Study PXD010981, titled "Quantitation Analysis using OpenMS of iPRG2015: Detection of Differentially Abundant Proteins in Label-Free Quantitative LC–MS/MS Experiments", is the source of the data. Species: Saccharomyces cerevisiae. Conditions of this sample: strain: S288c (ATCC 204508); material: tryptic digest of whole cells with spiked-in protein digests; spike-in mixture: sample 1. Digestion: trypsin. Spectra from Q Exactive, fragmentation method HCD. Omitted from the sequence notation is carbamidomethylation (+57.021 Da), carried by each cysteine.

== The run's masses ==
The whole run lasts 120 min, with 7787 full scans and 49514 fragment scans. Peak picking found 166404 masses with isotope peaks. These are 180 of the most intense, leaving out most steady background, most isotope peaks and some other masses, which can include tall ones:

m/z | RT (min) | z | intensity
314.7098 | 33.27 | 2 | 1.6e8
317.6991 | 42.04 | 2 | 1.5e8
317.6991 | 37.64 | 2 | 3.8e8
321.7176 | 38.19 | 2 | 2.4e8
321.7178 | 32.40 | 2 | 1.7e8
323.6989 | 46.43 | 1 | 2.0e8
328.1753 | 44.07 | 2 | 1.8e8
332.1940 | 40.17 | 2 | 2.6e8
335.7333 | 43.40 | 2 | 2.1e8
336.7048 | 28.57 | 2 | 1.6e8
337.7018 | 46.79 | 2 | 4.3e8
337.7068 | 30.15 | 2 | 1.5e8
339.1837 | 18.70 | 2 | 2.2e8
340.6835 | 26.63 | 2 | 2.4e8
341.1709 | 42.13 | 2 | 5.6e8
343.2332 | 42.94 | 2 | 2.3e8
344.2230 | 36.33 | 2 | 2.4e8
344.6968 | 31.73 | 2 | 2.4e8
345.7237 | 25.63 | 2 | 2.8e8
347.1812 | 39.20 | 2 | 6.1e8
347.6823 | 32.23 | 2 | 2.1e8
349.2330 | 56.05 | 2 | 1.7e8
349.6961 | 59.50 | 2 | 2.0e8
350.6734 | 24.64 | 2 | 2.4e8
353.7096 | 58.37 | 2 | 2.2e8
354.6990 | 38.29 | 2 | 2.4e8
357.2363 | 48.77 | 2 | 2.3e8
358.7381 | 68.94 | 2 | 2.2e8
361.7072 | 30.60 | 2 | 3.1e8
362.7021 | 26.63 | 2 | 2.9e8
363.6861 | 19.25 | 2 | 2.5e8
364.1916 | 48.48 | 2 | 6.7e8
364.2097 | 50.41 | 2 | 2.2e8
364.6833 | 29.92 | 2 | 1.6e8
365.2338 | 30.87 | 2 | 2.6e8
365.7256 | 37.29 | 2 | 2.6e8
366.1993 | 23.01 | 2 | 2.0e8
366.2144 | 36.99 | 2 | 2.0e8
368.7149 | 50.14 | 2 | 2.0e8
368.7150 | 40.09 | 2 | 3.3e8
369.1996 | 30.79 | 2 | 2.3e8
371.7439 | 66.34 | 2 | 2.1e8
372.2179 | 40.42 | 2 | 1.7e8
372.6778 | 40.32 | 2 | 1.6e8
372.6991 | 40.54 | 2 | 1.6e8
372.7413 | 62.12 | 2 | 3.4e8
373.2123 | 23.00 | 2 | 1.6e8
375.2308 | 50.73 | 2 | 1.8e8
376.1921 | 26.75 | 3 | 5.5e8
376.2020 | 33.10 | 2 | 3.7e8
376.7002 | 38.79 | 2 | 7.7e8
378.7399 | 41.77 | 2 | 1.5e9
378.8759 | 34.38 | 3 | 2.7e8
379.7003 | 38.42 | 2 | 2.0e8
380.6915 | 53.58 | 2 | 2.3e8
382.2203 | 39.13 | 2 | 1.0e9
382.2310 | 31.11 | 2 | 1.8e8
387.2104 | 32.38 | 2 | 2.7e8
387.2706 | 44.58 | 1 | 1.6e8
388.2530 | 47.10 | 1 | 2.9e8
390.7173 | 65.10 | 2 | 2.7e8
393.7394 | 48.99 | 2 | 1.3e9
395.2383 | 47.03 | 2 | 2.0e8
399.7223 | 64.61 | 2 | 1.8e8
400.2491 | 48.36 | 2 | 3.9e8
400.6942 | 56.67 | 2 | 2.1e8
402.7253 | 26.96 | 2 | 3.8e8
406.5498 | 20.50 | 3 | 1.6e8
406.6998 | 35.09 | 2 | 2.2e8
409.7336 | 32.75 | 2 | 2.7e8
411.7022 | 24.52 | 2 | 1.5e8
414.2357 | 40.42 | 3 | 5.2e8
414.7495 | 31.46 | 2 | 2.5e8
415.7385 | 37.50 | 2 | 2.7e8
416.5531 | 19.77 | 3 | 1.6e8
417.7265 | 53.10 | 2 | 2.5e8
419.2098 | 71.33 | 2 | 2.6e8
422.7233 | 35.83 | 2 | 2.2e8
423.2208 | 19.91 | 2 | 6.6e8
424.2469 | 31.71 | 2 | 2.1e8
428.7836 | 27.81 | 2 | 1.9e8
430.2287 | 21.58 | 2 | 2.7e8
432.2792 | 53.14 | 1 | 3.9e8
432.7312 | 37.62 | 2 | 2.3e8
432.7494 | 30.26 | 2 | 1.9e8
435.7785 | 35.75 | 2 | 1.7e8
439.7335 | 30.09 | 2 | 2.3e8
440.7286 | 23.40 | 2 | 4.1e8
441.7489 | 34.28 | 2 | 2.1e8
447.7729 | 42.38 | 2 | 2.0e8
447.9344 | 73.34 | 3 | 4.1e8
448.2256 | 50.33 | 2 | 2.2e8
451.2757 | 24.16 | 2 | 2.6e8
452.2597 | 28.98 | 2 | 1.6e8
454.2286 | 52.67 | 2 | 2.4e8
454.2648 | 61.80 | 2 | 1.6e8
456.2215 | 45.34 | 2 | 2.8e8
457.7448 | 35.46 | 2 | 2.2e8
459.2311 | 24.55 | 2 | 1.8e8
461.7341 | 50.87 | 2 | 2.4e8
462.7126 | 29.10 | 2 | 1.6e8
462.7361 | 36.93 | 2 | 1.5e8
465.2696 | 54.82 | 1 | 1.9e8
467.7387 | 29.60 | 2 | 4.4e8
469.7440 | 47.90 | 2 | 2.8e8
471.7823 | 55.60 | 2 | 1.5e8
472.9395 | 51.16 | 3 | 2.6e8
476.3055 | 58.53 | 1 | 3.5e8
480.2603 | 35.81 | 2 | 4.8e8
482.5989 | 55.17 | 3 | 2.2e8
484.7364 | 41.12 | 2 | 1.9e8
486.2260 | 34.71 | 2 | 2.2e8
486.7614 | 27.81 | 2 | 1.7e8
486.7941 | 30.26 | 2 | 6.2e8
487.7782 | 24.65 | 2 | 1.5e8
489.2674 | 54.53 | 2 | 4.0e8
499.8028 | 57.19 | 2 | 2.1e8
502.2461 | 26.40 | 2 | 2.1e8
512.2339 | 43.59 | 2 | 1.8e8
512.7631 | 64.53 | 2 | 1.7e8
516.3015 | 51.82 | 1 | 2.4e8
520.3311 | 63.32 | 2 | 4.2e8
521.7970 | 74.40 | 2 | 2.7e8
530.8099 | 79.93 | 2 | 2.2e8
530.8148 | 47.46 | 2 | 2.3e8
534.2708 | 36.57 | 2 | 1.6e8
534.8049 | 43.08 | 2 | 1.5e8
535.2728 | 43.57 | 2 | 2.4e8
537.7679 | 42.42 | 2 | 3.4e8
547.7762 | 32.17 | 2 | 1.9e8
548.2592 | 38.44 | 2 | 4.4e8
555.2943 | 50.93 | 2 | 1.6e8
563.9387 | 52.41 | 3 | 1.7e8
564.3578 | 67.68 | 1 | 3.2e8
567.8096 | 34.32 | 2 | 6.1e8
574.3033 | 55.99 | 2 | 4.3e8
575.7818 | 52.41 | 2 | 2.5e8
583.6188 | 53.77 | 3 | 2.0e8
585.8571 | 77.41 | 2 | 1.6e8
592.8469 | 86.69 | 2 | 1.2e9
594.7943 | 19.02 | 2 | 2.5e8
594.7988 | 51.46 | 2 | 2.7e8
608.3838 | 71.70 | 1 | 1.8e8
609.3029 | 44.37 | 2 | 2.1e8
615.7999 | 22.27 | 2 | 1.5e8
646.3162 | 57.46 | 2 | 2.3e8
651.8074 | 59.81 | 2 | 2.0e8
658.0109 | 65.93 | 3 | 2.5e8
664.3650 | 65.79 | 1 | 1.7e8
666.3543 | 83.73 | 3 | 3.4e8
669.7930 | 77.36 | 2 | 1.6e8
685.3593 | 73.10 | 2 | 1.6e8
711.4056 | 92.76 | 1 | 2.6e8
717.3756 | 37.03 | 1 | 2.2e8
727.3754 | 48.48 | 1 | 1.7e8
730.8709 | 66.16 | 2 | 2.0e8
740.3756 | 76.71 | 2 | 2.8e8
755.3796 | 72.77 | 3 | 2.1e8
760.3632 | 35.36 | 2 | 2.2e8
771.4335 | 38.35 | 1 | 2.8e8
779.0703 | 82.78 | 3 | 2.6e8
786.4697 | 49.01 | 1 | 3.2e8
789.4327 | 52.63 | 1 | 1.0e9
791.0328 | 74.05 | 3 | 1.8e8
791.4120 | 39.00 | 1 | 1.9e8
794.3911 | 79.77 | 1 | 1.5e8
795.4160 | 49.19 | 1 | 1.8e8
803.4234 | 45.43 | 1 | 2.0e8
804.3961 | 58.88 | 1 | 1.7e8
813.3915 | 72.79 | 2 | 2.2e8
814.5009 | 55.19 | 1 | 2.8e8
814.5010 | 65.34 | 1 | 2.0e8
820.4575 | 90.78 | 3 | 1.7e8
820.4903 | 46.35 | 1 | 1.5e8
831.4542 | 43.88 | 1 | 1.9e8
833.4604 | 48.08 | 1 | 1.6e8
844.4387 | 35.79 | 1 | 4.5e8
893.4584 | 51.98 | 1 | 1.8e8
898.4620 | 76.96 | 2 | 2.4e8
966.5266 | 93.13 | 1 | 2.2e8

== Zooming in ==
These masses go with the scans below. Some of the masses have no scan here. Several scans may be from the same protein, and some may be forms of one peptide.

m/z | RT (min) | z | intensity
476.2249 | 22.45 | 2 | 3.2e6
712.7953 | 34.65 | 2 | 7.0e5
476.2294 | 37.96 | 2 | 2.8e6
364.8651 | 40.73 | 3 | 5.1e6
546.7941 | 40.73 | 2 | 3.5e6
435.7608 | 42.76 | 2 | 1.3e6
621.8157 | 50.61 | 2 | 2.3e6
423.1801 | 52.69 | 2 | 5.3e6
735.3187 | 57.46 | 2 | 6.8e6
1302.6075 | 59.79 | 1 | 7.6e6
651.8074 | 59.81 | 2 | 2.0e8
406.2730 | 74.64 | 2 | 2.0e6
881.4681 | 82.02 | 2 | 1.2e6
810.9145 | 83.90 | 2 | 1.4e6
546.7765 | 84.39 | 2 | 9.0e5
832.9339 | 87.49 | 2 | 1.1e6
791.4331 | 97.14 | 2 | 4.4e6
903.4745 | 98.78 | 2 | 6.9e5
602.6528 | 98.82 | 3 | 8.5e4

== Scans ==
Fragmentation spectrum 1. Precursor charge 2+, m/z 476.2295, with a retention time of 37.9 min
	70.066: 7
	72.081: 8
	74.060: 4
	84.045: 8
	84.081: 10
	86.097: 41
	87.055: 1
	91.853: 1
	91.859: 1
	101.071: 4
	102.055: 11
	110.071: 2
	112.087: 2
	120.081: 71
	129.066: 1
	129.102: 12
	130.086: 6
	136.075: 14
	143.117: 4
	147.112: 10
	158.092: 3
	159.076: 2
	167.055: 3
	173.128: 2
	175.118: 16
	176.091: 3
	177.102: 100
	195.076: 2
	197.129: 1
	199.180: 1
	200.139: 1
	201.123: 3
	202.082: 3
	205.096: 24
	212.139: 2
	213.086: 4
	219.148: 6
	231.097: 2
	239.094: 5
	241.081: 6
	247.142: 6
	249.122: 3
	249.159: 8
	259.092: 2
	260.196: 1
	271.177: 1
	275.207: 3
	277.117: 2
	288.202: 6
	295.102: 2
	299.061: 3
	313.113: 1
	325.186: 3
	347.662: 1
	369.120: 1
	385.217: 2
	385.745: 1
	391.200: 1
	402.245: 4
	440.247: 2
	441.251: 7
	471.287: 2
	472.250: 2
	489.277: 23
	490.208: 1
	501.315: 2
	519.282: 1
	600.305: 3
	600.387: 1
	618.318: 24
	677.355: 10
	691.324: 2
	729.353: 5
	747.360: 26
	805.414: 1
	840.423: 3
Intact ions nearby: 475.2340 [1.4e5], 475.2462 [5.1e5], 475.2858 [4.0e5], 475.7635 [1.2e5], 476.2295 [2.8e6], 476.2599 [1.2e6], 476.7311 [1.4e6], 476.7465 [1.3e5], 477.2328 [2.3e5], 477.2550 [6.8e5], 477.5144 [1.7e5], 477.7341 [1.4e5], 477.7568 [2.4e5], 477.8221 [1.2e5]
Fragment matches: 177.10 is a2 | 120.08 is immonium F | 86.10 is immonium L/I | 747.36 is y6 | 205.10 is b2 | 618.32 is y5 | 489.28 is y4 | 175.12 is y1 | 102.06 is immonium E | 84.05 is immonium E-H2O | 288.20 is y2 | 241.08 is int. EE-H2O | 729.35 is y6-H2O | 402.25 is y3 | 600.31 is y5-H2O | 158.09 is y1-NH3 | 202.08 is int. SN | 249.12 is int. FE-CO | 385.22 is y3-NH3 | 231.10 is int. EE-CO | 259.09 is int. EE | 472.25 is y4-NH3 | 277.12 is int. FE | 112.09 is immonium R-NH3 | 87.06 is immonium N | 271.18 is y2-NH3
Suggested sequence: GFEESNLR
How sure: almost certain, 99%
From: Uncharacterized SVF1-like protein YLR225C (YLR225C, Q05948)

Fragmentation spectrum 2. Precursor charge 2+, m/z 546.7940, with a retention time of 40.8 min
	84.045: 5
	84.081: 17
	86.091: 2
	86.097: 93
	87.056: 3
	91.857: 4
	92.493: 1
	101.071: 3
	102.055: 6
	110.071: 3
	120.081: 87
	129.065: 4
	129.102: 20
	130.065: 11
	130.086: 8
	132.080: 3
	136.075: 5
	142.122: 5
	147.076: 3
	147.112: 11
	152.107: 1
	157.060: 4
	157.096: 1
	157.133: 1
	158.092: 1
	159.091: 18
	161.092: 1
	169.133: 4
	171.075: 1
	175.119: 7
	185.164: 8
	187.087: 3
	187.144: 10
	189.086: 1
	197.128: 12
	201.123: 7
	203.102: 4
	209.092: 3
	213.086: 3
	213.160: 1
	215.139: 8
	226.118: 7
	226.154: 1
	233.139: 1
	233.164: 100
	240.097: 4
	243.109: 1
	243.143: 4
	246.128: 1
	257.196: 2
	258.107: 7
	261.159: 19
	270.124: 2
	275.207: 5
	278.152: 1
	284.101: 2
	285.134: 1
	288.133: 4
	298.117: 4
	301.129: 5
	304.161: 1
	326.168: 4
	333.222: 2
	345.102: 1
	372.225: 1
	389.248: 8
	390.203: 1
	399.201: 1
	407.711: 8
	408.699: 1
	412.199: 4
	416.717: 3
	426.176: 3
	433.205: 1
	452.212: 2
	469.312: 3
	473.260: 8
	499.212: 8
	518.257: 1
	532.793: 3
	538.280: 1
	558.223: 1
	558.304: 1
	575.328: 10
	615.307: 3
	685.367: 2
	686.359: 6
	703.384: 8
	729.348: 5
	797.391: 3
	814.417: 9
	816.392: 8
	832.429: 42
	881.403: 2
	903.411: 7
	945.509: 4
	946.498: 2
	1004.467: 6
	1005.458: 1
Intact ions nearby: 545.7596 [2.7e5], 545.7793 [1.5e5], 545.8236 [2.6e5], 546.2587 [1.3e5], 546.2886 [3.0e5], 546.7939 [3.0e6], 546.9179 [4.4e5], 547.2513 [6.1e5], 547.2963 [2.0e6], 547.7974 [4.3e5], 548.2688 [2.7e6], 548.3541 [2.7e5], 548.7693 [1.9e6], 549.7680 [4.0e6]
Fragment matches: 233.16 is a2 | 86.10 is immonium L/I | 120.08 is immonium F | 832.43 is y6 | 129.10 is y1-H2O | 261.16 is b2 | 159.09 is immonium W | 84.08 is immonium K-NH3 | 147.11 is y1 | 575.33 is y4 | 814.42 is y6-H2O | 473.26 is y7^2 | 407.71 is y6-H2O^2 | 389.25 is y3 | 130.09 is y1-NH3 | 703.38 is y5 | 258.11 is int. EQ | 686.36 is y5-NH3 | 102.06 is immonium E | 301.13 is int. WN | 275.21 is y2 | 84.05 is immonium E-H2O | 240.10 is int. EQ-H2O | 243.14 is int. NK | 945.51 is y7 | 416.72 is y6^2 | 101.07 is immonium Q | 87.06 is immonium N | 257.20 is y2-H2O | 558.30 is y4-NH3 | 538.28 is prec-NH3^2 | 390.20 is b3 | 372.23 is y3-NH3 | 518.26 is b4
Suggested sequence: FIEQWNKK
How sure: almost certain, 99%
From: ATP-dependent 6-phosphofructokinase subunit alpha (PFK1, P16861)

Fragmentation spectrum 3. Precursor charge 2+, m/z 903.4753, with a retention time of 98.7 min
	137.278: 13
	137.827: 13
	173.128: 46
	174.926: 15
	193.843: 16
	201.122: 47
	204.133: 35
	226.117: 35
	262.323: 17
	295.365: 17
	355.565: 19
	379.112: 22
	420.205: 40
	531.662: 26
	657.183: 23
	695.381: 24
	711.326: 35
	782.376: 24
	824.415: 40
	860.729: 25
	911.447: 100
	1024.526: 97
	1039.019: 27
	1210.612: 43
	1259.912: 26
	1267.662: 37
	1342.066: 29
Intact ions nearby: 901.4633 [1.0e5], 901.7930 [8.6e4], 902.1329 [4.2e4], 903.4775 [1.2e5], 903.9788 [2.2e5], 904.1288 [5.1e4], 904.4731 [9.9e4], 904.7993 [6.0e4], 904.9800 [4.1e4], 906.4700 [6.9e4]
Fragment matches: 911.45 is y8 | 1024.53 is y9 | 201.12 is b2 | 173.13 is a2 | 1210.61 is y10 | 420.21 is y4 | 824.42 is y7 | 226.12 is int. PQ | 711.33 is y6 | 204.13 is y2
Suggested sequence: SILGPQWLSLYQTDGK
How sure: almost certain, 99%
From: tRNA (uracil-O(2)-)-methyltransferase (TRM44, Q02648)

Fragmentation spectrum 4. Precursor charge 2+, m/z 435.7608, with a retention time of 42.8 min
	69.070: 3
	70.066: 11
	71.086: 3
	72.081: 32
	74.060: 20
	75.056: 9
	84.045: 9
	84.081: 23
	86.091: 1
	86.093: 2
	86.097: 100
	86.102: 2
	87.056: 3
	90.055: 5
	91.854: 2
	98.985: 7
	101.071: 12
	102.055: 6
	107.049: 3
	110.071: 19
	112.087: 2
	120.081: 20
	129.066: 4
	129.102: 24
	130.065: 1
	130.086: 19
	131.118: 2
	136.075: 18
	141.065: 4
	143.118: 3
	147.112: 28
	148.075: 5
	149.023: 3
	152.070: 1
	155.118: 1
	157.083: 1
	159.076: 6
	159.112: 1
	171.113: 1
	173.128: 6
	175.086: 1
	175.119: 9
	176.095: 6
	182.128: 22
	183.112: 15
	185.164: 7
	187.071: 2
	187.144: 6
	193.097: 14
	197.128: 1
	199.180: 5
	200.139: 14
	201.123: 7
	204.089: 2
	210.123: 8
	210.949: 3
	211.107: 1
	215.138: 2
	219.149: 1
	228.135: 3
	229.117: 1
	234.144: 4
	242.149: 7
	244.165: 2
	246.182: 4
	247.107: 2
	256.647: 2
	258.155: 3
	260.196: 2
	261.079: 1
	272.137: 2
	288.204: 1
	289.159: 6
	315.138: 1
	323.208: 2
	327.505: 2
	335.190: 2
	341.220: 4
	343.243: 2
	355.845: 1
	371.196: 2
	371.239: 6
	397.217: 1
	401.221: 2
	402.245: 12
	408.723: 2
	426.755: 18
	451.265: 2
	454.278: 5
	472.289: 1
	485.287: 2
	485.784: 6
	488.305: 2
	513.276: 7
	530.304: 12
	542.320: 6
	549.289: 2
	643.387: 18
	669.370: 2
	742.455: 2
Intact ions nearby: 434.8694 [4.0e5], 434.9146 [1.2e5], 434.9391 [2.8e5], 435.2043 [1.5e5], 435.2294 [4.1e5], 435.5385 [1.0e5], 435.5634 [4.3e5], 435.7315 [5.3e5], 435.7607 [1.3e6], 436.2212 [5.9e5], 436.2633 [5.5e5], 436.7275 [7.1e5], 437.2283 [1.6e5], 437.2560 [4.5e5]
Fragment matches: 86.10 is immonium L/I | 72.08 is immonium V | 643.39 is y5 | 426.76 is prec-H2O^2 | 200.14 is a2 | 402.25 is y3 | 530.30 is y4 | 101.07 is a1 | 84.05 is immonium Q-NH3 | 175.12 is y1 | 210.12 is b2-H2O | 513.28 is y4-NH3 | 289.16 is y2 | 341.22 is b3 | 228.14 is b2 | 87.06 is immonium N | 272.14 is y2-NH3 | 451.27 is b4-H2O | 742.46 is y6 | 112.09 is immonium R-NH3 | 323.21 is b3-H2O | 211.11 is b2-NH3
Suggested sequence: QVLQLNR
How sure: almost certain, 99%
From: Protein PTI1 (PTI1, P39927)

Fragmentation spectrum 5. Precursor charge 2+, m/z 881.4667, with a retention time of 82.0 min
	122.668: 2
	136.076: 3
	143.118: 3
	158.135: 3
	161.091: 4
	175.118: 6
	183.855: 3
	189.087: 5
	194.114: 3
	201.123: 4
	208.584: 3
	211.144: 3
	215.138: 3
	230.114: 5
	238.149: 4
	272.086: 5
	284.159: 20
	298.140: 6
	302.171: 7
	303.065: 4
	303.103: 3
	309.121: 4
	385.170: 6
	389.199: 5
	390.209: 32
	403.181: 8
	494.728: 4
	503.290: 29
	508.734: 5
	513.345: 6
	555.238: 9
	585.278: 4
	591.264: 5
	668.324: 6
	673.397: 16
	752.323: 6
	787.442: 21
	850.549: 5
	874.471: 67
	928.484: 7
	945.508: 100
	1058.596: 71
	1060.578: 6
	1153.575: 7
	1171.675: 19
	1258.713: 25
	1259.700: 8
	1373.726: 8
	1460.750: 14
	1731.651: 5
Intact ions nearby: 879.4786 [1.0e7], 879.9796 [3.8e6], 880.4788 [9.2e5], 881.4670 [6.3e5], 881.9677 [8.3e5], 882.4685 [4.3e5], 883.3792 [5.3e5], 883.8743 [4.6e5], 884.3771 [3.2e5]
Fragment matches: 945.51 is y9 | 1058.60 is y10 | 874.47 is y8 | 390.21 is y3 | 503.29 is y4 | 1258.71 is y12 | 787.44 is y7 | 284.16 is b3-H2O | 1171.68 is y11 | 673.40 is y6 | 1460.75 is y14 | 403.18 is int. SLSD | 1373.73 is y13 | 928.48 is y9-NH3 | 302.17 is b3 | 175.12 is y1 | 591.26 is b6 | 189.09 is b2 | 389.20 is b4 | 161.09 is a2 | 201.12 is int. SL
Suggested sequence: TSLSDSLLASNGIISQR
How sure: almost certain, 99%
From: Ribosome assembly protein 1 (RIA1, P53893)

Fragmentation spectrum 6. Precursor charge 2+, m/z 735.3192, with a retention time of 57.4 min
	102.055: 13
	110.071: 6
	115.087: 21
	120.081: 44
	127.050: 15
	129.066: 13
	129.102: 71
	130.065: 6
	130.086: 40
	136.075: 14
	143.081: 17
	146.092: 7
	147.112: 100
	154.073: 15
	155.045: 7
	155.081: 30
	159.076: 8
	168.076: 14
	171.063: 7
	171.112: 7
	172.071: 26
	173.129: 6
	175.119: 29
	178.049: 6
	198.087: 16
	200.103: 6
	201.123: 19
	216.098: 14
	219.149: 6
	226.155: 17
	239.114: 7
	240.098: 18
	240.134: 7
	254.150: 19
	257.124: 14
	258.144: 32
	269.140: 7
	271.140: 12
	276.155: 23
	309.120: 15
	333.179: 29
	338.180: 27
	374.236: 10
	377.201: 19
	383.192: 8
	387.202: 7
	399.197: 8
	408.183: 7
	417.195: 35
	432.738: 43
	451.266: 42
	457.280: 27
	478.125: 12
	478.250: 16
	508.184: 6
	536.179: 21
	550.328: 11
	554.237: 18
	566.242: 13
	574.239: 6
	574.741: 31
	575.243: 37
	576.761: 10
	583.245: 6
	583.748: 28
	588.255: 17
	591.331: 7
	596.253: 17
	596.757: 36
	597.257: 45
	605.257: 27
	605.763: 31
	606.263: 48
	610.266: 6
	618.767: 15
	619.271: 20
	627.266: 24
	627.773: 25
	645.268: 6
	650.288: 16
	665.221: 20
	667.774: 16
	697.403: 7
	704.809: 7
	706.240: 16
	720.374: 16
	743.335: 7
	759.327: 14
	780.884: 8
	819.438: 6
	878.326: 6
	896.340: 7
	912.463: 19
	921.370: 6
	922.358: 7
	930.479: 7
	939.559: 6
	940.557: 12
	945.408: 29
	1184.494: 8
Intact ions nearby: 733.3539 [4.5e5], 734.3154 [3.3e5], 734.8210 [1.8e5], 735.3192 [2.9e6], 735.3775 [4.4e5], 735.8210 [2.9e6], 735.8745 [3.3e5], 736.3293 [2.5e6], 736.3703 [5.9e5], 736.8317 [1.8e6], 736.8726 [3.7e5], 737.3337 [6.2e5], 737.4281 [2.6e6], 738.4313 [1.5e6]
Fragment matches: none
Suggested sequence: no confident match

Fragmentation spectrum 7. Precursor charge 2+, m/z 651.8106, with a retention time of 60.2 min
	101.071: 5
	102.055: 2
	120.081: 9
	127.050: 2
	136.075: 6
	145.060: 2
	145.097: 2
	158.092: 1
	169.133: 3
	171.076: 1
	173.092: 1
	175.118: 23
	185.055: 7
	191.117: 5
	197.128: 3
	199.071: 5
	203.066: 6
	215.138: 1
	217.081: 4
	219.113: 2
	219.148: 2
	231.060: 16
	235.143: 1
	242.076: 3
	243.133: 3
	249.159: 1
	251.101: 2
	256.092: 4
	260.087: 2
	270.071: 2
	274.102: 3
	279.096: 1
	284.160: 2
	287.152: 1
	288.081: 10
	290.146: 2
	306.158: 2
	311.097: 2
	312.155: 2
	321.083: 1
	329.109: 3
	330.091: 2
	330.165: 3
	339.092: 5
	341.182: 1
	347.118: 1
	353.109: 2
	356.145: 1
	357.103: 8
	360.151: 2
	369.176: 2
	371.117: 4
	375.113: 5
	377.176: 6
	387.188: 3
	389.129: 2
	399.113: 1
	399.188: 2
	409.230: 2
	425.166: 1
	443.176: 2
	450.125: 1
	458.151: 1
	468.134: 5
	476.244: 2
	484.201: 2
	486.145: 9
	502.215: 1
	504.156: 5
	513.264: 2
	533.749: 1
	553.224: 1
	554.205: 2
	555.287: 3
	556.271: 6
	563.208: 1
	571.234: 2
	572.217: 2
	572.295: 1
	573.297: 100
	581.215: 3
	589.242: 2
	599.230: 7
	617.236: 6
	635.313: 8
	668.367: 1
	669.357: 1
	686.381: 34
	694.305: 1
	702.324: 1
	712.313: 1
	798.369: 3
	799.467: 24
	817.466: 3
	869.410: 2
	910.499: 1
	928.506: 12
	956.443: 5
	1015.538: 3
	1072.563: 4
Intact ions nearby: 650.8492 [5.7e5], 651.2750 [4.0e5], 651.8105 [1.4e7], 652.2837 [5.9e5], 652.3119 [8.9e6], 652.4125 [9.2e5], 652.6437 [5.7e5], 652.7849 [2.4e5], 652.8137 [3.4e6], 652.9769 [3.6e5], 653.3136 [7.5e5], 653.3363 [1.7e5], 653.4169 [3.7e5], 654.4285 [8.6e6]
Fragment matches: 573.30 is y5 | 686.38 is y6 | 799.47 is y7 | 175.12 is y1 | 231.06 is b2 | 928.51 is y8 | 288.08 is b3 | 486.15 is b5-H2O | 357.10 is b4-H2O | 599.23 is b6-H2O | 377.18 is y3 | 203.07 is a2 | 617.24 is b6 | 556.27 is y5-NH3 | 199.07 is int. SE-H2O | 504.16 is b5 | 375.11 is b4 | 217.08 is int. SE | 256.09 is int. GSE-H2O | 1072.56 is y10 | 330.17 is int. SEL | 274.10 is int. GSE | 169.13 is int. PV-CO | 197.13 is int. PV | 1015.54 is y9 | 243.13 is int. EL | 555.29 is y5-H2O | 387.19 is int. GSEL | 589.24 is a6 | 284.16 is int. PVS | 145.06 is int. GS | 270.07 is b3-H2O | 476.24 is y4 | 389.13 is int. DGSE | 102.06 is immonium E | 312.16 is int. SEL-H2O | 290.15 is y2 | 360.15 is y3-NH3 | 260.09 is a3 | 399.19 is int. PVSD | 127.05 is int. GS-H2O | 215.14 is int. EL-CO | 910.50 is y8-H2O | 158.09 is y1-NH3 | 668.37 is y6-H2O | 347.12 is a4 | 669.36 is y6-NH3 | 712.31 is b7-H2O
Suggested sequence: DDGSELLPVSDR
How sure: almost certain, 99%
From: ATP-dependent 6-phosphofructokinase subunit alpha (PFK1, P16861)

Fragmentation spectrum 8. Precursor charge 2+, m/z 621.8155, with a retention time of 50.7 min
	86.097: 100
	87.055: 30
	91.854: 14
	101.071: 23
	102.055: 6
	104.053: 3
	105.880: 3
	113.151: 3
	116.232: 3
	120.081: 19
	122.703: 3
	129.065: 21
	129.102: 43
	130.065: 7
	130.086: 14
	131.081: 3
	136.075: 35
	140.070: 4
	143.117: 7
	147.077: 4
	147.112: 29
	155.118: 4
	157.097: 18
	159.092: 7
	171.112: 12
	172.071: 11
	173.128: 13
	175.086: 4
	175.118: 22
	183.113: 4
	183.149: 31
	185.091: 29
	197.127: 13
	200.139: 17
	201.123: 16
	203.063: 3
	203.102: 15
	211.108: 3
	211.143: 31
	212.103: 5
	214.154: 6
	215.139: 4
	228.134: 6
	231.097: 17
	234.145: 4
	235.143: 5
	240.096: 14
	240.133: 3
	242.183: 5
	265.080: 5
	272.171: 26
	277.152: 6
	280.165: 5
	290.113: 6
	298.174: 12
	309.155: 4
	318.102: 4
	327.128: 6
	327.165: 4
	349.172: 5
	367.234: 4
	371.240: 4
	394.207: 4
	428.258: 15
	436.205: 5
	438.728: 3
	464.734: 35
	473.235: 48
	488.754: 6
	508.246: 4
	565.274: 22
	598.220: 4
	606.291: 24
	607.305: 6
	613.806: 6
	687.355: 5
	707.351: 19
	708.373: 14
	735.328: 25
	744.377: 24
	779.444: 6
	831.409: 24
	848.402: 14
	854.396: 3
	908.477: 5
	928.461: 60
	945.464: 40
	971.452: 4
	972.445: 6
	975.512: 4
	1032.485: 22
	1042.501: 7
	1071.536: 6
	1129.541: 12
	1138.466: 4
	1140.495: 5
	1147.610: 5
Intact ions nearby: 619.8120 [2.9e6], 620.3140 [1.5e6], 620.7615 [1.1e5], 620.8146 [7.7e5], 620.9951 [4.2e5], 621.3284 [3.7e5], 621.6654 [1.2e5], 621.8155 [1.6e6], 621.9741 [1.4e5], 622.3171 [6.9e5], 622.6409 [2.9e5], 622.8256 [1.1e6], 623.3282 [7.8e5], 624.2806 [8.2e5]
Fragment matches: 86.10 is immonium L/I | 473.24 is y8^2 | 945.46 is y8 | 183.15 is a2 | 211.14 is b2 | 735.33 is y6 | 606.29 is y5 | 101.07 is immonium Q | 565.27 is y10^2 | 1032.49 is y9 | 175.12 is y1 | 848.40 is y7 | 1129.54 is y10 | 298.17 is b3 | 102.06 is immonium E | 280.17 is b3-H2O | 508.25 is y9-NH3^2
Suggested sequence: LPSPLESQTDR
How sure: almost certain, 99%
From: Ribosome assembly protein 1 (RIA1, P53893)

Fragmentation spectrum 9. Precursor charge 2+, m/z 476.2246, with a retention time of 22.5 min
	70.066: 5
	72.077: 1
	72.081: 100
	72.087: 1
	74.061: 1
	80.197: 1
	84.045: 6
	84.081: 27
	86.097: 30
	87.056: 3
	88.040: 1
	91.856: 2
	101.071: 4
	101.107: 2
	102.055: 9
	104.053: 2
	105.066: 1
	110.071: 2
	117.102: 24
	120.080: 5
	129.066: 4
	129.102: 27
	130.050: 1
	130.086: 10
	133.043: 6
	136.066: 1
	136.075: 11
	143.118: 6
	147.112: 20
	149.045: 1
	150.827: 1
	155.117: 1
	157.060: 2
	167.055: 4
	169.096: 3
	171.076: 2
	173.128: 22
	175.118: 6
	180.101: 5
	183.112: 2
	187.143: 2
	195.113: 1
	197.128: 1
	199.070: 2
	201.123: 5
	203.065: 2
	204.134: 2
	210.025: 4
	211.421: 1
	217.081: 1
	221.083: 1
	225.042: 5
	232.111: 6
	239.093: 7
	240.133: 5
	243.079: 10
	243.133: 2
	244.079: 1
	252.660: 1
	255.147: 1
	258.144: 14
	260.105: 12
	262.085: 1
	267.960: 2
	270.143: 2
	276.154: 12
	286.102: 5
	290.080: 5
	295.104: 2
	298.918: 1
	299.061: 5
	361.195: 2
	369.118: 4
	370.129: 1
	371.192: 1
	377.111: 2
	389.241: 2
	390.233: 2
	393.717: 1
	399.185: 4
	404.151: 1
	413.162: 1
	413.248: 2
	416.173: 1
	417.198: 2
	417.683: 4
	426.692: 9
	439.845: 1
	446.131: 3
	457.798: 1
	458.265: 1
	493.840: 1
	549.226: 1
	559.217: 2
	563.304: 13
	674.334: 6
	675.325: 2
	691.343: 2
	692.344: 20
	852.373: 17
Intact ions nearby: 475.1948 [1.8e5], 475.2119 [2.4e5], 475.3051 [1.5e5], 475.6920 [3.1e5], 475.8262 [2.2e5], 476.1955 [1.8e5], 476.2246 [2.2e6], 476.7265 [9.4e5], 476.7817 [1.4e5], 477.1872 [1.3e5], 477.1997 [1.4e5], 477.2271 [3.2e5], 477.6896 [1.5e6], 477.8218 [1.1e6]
Fragment matches: 72.08 is immonium V | 86.10 is immonium L/I | 84.08 is immonium K-NH3 | 129.10 is y1-H2O | 173.13 is int. SI-CO | 147.11 is y1 | 692.34 is y6 | 852.37 is y7 | 258.14 is y2-H2O | 563.30 is y5 | 260.11 is b2 | 276.15 is y2 | 130.09 is y1-NH3 | 102.06 is immonium E | 426.69 is y7^2 | 133.04 is immonium C(cam) | 232.11 is a2 | 84.05 is immonium E-H2O | 674.33 is y6-H2O | 290.08 is int. CE | 201.12 is int. SI | 417.68 is y7-H2O^2 | 199.07 is int. ES-H2O | 183.11 is int. SI-H2O | 243.13 is int. IE | 101.11 is immonium K | 377.11 is int. CES | 417.20 is int. ESSI | 389.24 is y3 | 262.09 is int. CE-CO | 217.08 is int. ES
Suggested sequence: VCESSIEK
How sure: almost certain, 99%
From: Pumilio homology domain family member 6 (PUF6, Q04373)

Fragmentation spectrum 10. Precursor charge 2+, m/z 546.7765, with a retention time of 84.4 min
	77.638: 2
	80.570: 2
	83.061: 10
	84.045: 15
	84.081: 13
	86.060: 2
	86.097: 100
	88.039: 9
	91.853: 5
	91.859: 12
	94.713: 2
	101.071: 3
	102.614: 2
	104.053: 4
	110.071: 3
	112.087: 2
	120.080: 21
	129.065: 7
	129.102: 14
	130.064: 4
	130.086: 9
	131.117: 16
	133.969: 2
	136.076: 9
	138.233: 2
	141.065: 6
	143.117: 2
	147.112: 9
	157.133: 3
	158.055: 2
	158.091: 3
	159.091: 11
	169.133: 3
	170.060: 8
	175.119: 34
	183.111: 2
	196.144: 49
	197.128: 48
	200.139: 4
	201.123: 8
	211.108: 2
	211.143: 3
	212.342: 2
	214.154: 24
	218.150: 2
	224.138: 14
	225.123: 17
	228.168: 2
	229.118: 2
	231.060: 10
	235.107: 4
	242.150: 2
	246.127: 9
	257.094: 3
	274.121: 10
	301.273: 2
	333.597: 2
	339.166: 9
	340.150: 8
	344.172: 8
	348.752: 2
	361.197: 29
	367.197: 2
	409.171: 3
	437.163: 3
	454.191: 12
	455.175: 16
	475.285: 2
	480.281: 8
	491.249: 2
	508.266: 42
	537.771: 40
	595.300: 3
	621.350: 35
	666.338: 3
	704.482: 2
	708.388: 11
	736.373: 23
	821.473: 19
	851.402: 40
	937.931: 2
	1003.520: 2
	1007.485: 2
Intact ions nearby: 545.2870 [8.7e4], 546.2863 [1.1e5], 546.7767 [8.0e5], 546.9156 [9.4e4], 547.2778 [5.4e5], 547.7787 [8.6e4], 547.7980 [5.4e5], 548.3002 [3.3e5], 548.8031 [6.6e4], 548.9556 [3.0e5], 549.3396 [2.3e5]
Fragment matches: 86.10 is immonium L/I | 508.27 is y3 | 537.77 is prec-H2O^2 | 851.40 is y6 | 621.35 is y4 | 175.12 is y1 | 361.20 is y2 | 214.15 is a2 | 736.37 is y5 | 120.08 is immonium F | 225.12 is b2-NH3 | 455.18 is b4-NH3 | 84.05 is immonium Q-NH3 | 224.14 is b2-H2O | 454.19 is b4-H2O | 159.09 is immonium W | 231.06 is int. DD | 339.17 is b3-H2O | 88.04 is immonium D | 201.12 is int. LD-CO | 340.15 is b3-NH3 | 344.17 is y2-NH3 | 158.09 is y1-NH3 | 101.07 is a1 | 112.09 is immonium R-NH3 | 229.12 is int. LD | 242.15 is b2
Suggested sequence: QLDDLFWR
How sure: almost certain, 99%
From: Ribosome assembly protein 1 (RIA1, P53893)

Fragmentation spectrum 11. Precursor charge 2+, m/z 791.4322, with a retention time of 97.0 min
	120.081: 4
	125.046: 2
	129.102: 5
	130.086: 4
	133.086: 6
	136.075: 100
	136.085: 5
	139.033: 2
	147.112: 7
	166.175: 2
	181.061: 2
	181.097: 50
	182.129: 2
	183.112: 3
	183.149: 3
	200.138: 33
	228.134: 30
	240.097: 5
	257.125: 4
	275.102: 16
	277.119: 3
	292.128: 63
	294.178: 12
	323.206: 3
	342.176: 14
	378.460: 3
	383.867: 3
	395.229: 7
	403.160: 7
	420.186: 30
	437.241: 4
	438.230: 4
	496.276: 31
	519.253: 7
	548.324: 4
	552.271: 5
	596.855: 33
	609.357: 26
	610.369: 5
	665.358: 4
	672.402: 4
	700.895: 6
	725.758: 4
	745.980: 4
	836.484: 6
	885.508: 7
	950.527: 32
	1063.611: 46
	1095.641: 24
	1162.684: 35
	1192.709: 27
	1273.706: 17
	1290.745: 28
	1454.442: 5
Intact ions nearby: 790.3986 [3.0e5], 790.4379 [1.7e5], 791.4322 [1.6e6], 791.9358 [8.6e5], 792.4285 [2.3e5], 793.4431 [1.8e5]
Fragment matches: 136.08 is immonium Y | 292.13 is b2 | 1063.61 is y9 | 1162.68 is y10 | 200.14 is int. QV-CO | 950.53 is y8 | 496.28 is y4 | 420.19 is b3 | 228.13 is int. QV | 1290.75 is y11 | 609.36 is y5 | 1273.71 is y11-NH3 | 275.10 is b2-NH3 | 342.18 is int. LNN | 294.18 is y2 | 403.16 is b3-NH3 | 395.23 is y3 | 519.25 is b4 | 147.11 is y1 | 836.48 is y7 | 700.90 is y12-H2O^2 | 129.10 is y1-H2O | 120.08 is immonium F | 257.13 is int. QQ | 130.09 is y1-NH3
Suggested sequence: YQQVLNNILTTFK
How sure: almost certain, 99%
From: Pumilio homology domain family member 6 (PUF6, Q04373)

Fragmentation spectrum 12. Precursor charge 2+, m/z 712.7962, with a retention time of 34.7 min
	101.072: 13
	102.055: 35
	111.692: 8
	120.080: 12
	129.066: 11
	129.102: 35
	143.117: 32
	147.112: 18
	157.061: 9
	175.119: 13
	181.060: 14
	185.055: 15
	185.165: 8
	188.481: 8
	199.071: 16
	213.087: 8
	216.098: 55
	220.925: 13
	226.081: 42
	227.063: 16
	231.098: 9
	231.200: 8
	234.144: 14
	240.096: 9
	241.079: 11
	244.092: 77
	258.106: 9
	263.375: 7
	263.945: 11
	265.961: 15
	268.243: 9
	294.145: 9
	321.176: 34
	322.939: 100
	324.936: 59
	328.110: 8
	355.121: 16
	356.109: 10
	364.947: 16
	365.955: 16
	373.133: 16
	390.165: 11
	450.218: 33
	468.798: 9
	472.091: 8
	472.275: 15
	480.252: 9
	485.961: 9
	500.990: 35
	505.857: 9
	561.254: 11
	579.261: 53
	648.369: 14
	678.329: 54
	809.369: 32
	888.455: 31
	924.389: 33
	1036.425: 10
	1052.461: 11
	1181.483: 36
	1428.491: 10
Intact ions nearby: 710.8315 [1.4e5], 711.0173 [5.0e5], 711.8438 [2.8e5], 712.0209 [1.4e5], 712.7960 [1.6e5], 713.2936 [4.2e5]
Fragment matches: 244.09 is b2 | 216.10 is a2 | 678.33 is y6 | 579.26 is y5 | 226.08 is b2-H2O | 102.06 is immonium E | 129.10 is y1-H2O | 321.18 is y3 | 450.22 is y4 | 924.39 is y8 | 809.37 is y7 | 147.11 is y1 | 227.06 is b2-NH3 | 355.12 is b3-H2O | 373.13 is b3 | 234.14 is y2 | 101.07 is immonium Q | 1052.46 is y9 | 561.25 is y5-H2O | 356.11 is b3-NH3 | 240.10 is int. EQ-H2O | 258.11 is int. EQ
Suggested sequence: NEEQDMVEESSK
How sure: almost certain, 99%
From: SAGA complex subunit SPT7 (SPT7, P35177)

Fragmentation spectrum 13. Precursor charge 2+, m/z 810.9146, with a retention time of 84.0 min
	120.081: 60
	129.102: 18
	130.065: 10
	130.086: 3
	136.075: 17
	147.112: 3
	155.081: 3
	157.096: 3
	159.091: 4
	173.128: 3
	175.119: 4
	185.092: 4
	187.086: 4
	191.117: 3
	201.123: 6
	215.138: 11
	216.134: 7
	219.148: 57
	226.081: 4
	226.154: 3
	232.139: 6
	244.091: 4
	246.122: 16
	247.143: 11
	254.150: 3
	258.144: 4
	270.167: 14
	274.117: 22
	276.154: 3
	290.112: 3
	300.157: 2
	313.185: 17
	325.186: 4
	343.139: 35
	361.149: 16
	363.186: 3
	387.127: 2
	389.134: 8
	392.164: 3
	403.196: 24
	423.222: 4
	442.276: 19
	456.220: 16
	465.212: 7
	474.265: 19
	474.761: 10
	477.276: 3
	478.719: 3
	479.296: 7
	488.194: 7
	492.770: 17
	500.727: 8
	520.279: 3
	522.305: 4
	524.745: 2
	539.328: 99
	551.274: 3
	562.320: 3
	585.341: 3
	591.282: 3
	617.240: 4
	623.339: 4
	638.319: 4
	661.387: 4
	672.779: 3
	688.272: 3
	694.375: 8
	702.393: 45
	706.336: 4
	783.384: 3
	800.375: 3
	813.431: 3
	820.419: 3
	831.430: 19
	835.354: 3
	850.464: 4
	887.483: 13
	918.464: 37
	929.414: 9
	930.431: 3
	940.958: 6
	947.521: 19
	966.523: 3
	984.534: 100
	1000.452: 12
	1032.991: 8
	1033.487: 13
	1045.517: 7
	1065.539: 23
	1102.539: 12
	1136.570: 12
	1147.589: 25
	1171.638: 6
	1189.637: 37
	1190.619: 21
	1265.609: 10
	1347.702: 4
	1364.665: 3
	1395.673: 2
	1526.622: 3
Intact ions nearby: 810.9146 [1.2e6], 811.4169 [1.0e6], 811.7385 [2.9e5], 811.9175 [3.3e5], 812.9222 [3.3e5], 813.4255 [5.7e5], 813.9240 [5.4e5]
Fragment matches: 984.53 is y9 | 343.14 is b3-H2O | 1147.59 is y10 | 274.12 is b2 | 129.10 is y1-H2O | 136.08 is immonium Y | 492.77 is y9^2 | 246.12 is a2 | 361.15 is b3 | 456.22 is b4-H2O | 887.48 is y8 | 661.39 is y6 | 423.22 is int. PPEV | 1347.70 is y12 | 159.09 is immonium W | 562.32 is y5 | 147.11 is y1 | 966.52 is y9-H2O | 130.09 is y1-NH3
Suggested sequence: SWSIYPPEVQSSLK
How sure: almost certain, 99%
From: tRNA (uracil-O(2)-)-methyltransferase (TRM44, Q02648)

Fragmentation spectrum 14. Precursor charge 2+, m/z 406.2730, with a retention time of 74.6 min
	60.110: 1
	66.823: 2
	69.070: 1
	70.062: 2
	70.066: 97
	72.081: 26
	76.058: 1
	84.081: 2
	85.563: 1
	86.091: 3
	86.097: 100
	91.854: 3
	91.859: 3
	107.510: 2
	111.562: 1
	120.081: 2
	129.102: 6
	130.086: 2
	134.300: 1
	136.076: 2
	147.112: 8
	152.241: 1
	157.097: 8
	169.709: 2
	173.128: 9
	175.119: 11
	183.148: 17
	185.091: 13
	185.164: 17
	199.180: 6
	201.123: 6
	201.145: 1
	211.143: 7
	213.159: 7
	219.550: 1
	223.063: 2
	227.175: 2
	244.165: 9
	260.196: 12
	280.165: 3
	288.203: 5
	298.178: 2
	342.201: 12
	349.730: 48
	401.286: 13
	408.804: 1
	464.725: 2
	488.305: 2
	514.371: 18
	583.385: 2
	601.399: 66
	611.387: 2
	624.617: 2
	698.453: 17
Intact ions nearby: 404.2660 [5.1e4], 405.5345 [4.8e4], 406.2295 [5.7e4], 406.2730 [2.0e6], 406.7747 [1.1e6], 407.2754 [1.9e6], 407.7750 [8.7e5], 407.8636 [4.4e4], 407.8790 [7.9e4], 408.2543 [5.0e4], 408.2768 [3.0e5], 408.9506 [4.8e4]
Fragment matches: 86.10 is immonium L/I | 70.07 is immonium P | 601.40 is y5 | 349.73 is y6^2 | 514.37 is y4 | 698.45 is y6 | 183.15 is a2 | 185.09 is int. PS | 401.29 is y3 | 175.12 is y1 | 173.13 is int. SL-CO | 157.10 is int. PS-CO | 211.14 is b2 | 201.12 is int. SL | 199.18 is int. LL-CO | 288.20 is y2 | 280.17 is b3-H2O | 227.18 is int. LL | 298.18 is b3
Suggested sequence: LPSLLLR
How sure: about even, 50%
Could also be: IPSILLR [about even, 50%]
From: tRNA (uracil-O(2)-)-methyltransferase (TRM44, Q02648) (or a close relative)

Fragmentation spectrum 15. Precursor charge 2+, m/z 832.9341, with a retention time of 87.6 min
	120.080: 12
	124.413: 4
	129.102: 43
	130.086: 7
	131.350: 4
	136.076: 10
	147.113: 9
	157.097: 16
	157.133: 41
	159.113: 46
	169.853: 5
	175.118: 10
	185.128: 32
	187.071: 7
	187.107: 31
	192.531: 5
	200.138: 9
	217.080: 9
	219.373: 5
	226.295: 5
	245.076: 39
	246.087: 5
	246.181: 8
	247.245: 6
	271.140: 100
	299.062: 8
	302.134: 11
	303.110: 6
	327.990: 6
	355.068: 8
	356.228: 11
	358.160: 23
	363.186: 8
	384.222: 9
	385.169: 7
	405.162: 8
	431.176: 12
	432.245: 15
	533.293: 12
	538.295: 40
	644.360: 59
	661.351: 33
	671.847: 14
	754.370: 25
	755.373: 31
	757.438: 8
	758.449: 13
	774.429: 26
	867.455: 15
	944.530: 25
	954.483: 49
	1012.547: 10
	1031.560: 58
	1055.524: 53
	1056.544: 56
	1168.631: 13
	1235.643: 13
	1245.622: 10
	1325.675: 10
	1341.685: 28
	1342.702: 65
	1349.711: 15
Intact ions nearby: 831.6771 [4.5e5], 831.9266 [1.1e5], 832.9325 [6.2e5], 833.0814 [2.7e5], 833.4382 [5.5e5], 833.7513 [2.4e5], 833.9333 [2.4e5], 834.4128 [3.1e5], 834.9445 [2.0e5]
Fragment matches: 129.10 is y1-H2O | 157.13 is a2 | 661.35 is y6 | 185.13 is b2 | 774.43 is y7 | 944.53 is y9 | 1349.71 is y13 | 432.25 is y4 | 533.29 is y5 | 120.08 is immonium F | 147.11 is y1 | 246.18 is y2 | 130.09 is y1-NH3 | 303.11 is int. MNG
Suggested sequence: AIMNGFSGLIQTGEVK
How sure: almost certain, 99%
From: ATP-dependent 6-phosphofructokinase subunit alpha (PFK1, P16861)

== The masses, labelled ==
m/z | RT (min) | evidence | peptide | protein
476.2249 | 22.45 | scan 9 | VCESSIEK | PUF6
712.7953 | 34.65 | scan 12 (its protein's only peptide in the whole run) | NEEQDMVEESSK | SPT7 (rests on one peptide)
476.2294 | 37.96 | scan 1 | GFEESNLR | YLR225C
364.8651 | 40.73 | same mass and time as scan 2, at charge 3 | FIEQWNKK | PFK1
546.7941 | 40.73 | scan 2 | FIEQWNKK | PFK1
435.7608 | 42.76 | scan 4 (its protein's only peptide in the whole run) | QVLQLNR | PTI1 (rests on one peptide)
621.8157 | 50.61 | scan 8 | LPSPLESQTDR | RIA1
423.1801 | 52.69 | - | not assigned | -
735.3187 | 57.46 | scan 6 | not assigned | -
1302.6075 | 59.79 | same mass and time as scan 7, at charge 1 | DDGSELLPVSDR | PFK1
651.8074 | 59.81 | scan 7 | DDGSELLPVSDR | PFK1
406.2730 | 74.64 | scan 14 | LPSLLLR (I or L uncertain) | TRM44 (or a close relative)
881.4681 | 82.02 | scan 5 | TSLSDSLLASNGIISQR | RIA1
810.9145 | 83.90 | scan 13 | SWSIYPPEVQSSLK | TRM44
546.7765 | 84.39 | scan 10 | QLDDLFWR | RIA1
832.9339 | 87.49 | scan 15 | AIMNGFSGLIQTGEVK | PFK1
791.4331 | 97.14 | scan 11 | YQQVLNNILTTFK | PUF6
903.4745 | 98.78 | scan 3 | SILGPQWLSLYQTDGK | TRM44
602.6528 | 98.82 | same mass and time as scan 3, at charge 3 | SILGPQWLSLYQTDGK | TRM44

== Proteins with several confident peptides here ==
- Scans 2, 7 and 15: 3 peptides of ATP-dependent 6-phosphofructokinase subunit alpha (PFK1, P16861). These scans cover residues 582-593, 628-643 and 884-891 of its 987 residues.
- Scans 3, 13 and 14: 3 peptides of tRNA (uracil-O(2)-)-methyltransferase (TRM44, Q02648). These scans cover residues 29-44, 351-364 and 369-375 of its 567 residues. 1 of the peptides could also come from a close relative.
- Scans 5, 8 and 10: 3 peptides of Ribosome assembly protein 1 (RIA1, P53893). These scans cover residues 33-49, 196-203 and 365-375 of its 1110 residues.
- Scans 9 and 11: 2 peptides of Pumilio homology domain family member 6 (PUF6, Q04373). These scans cover residues 286-293 and 525-537 of its 656 residues.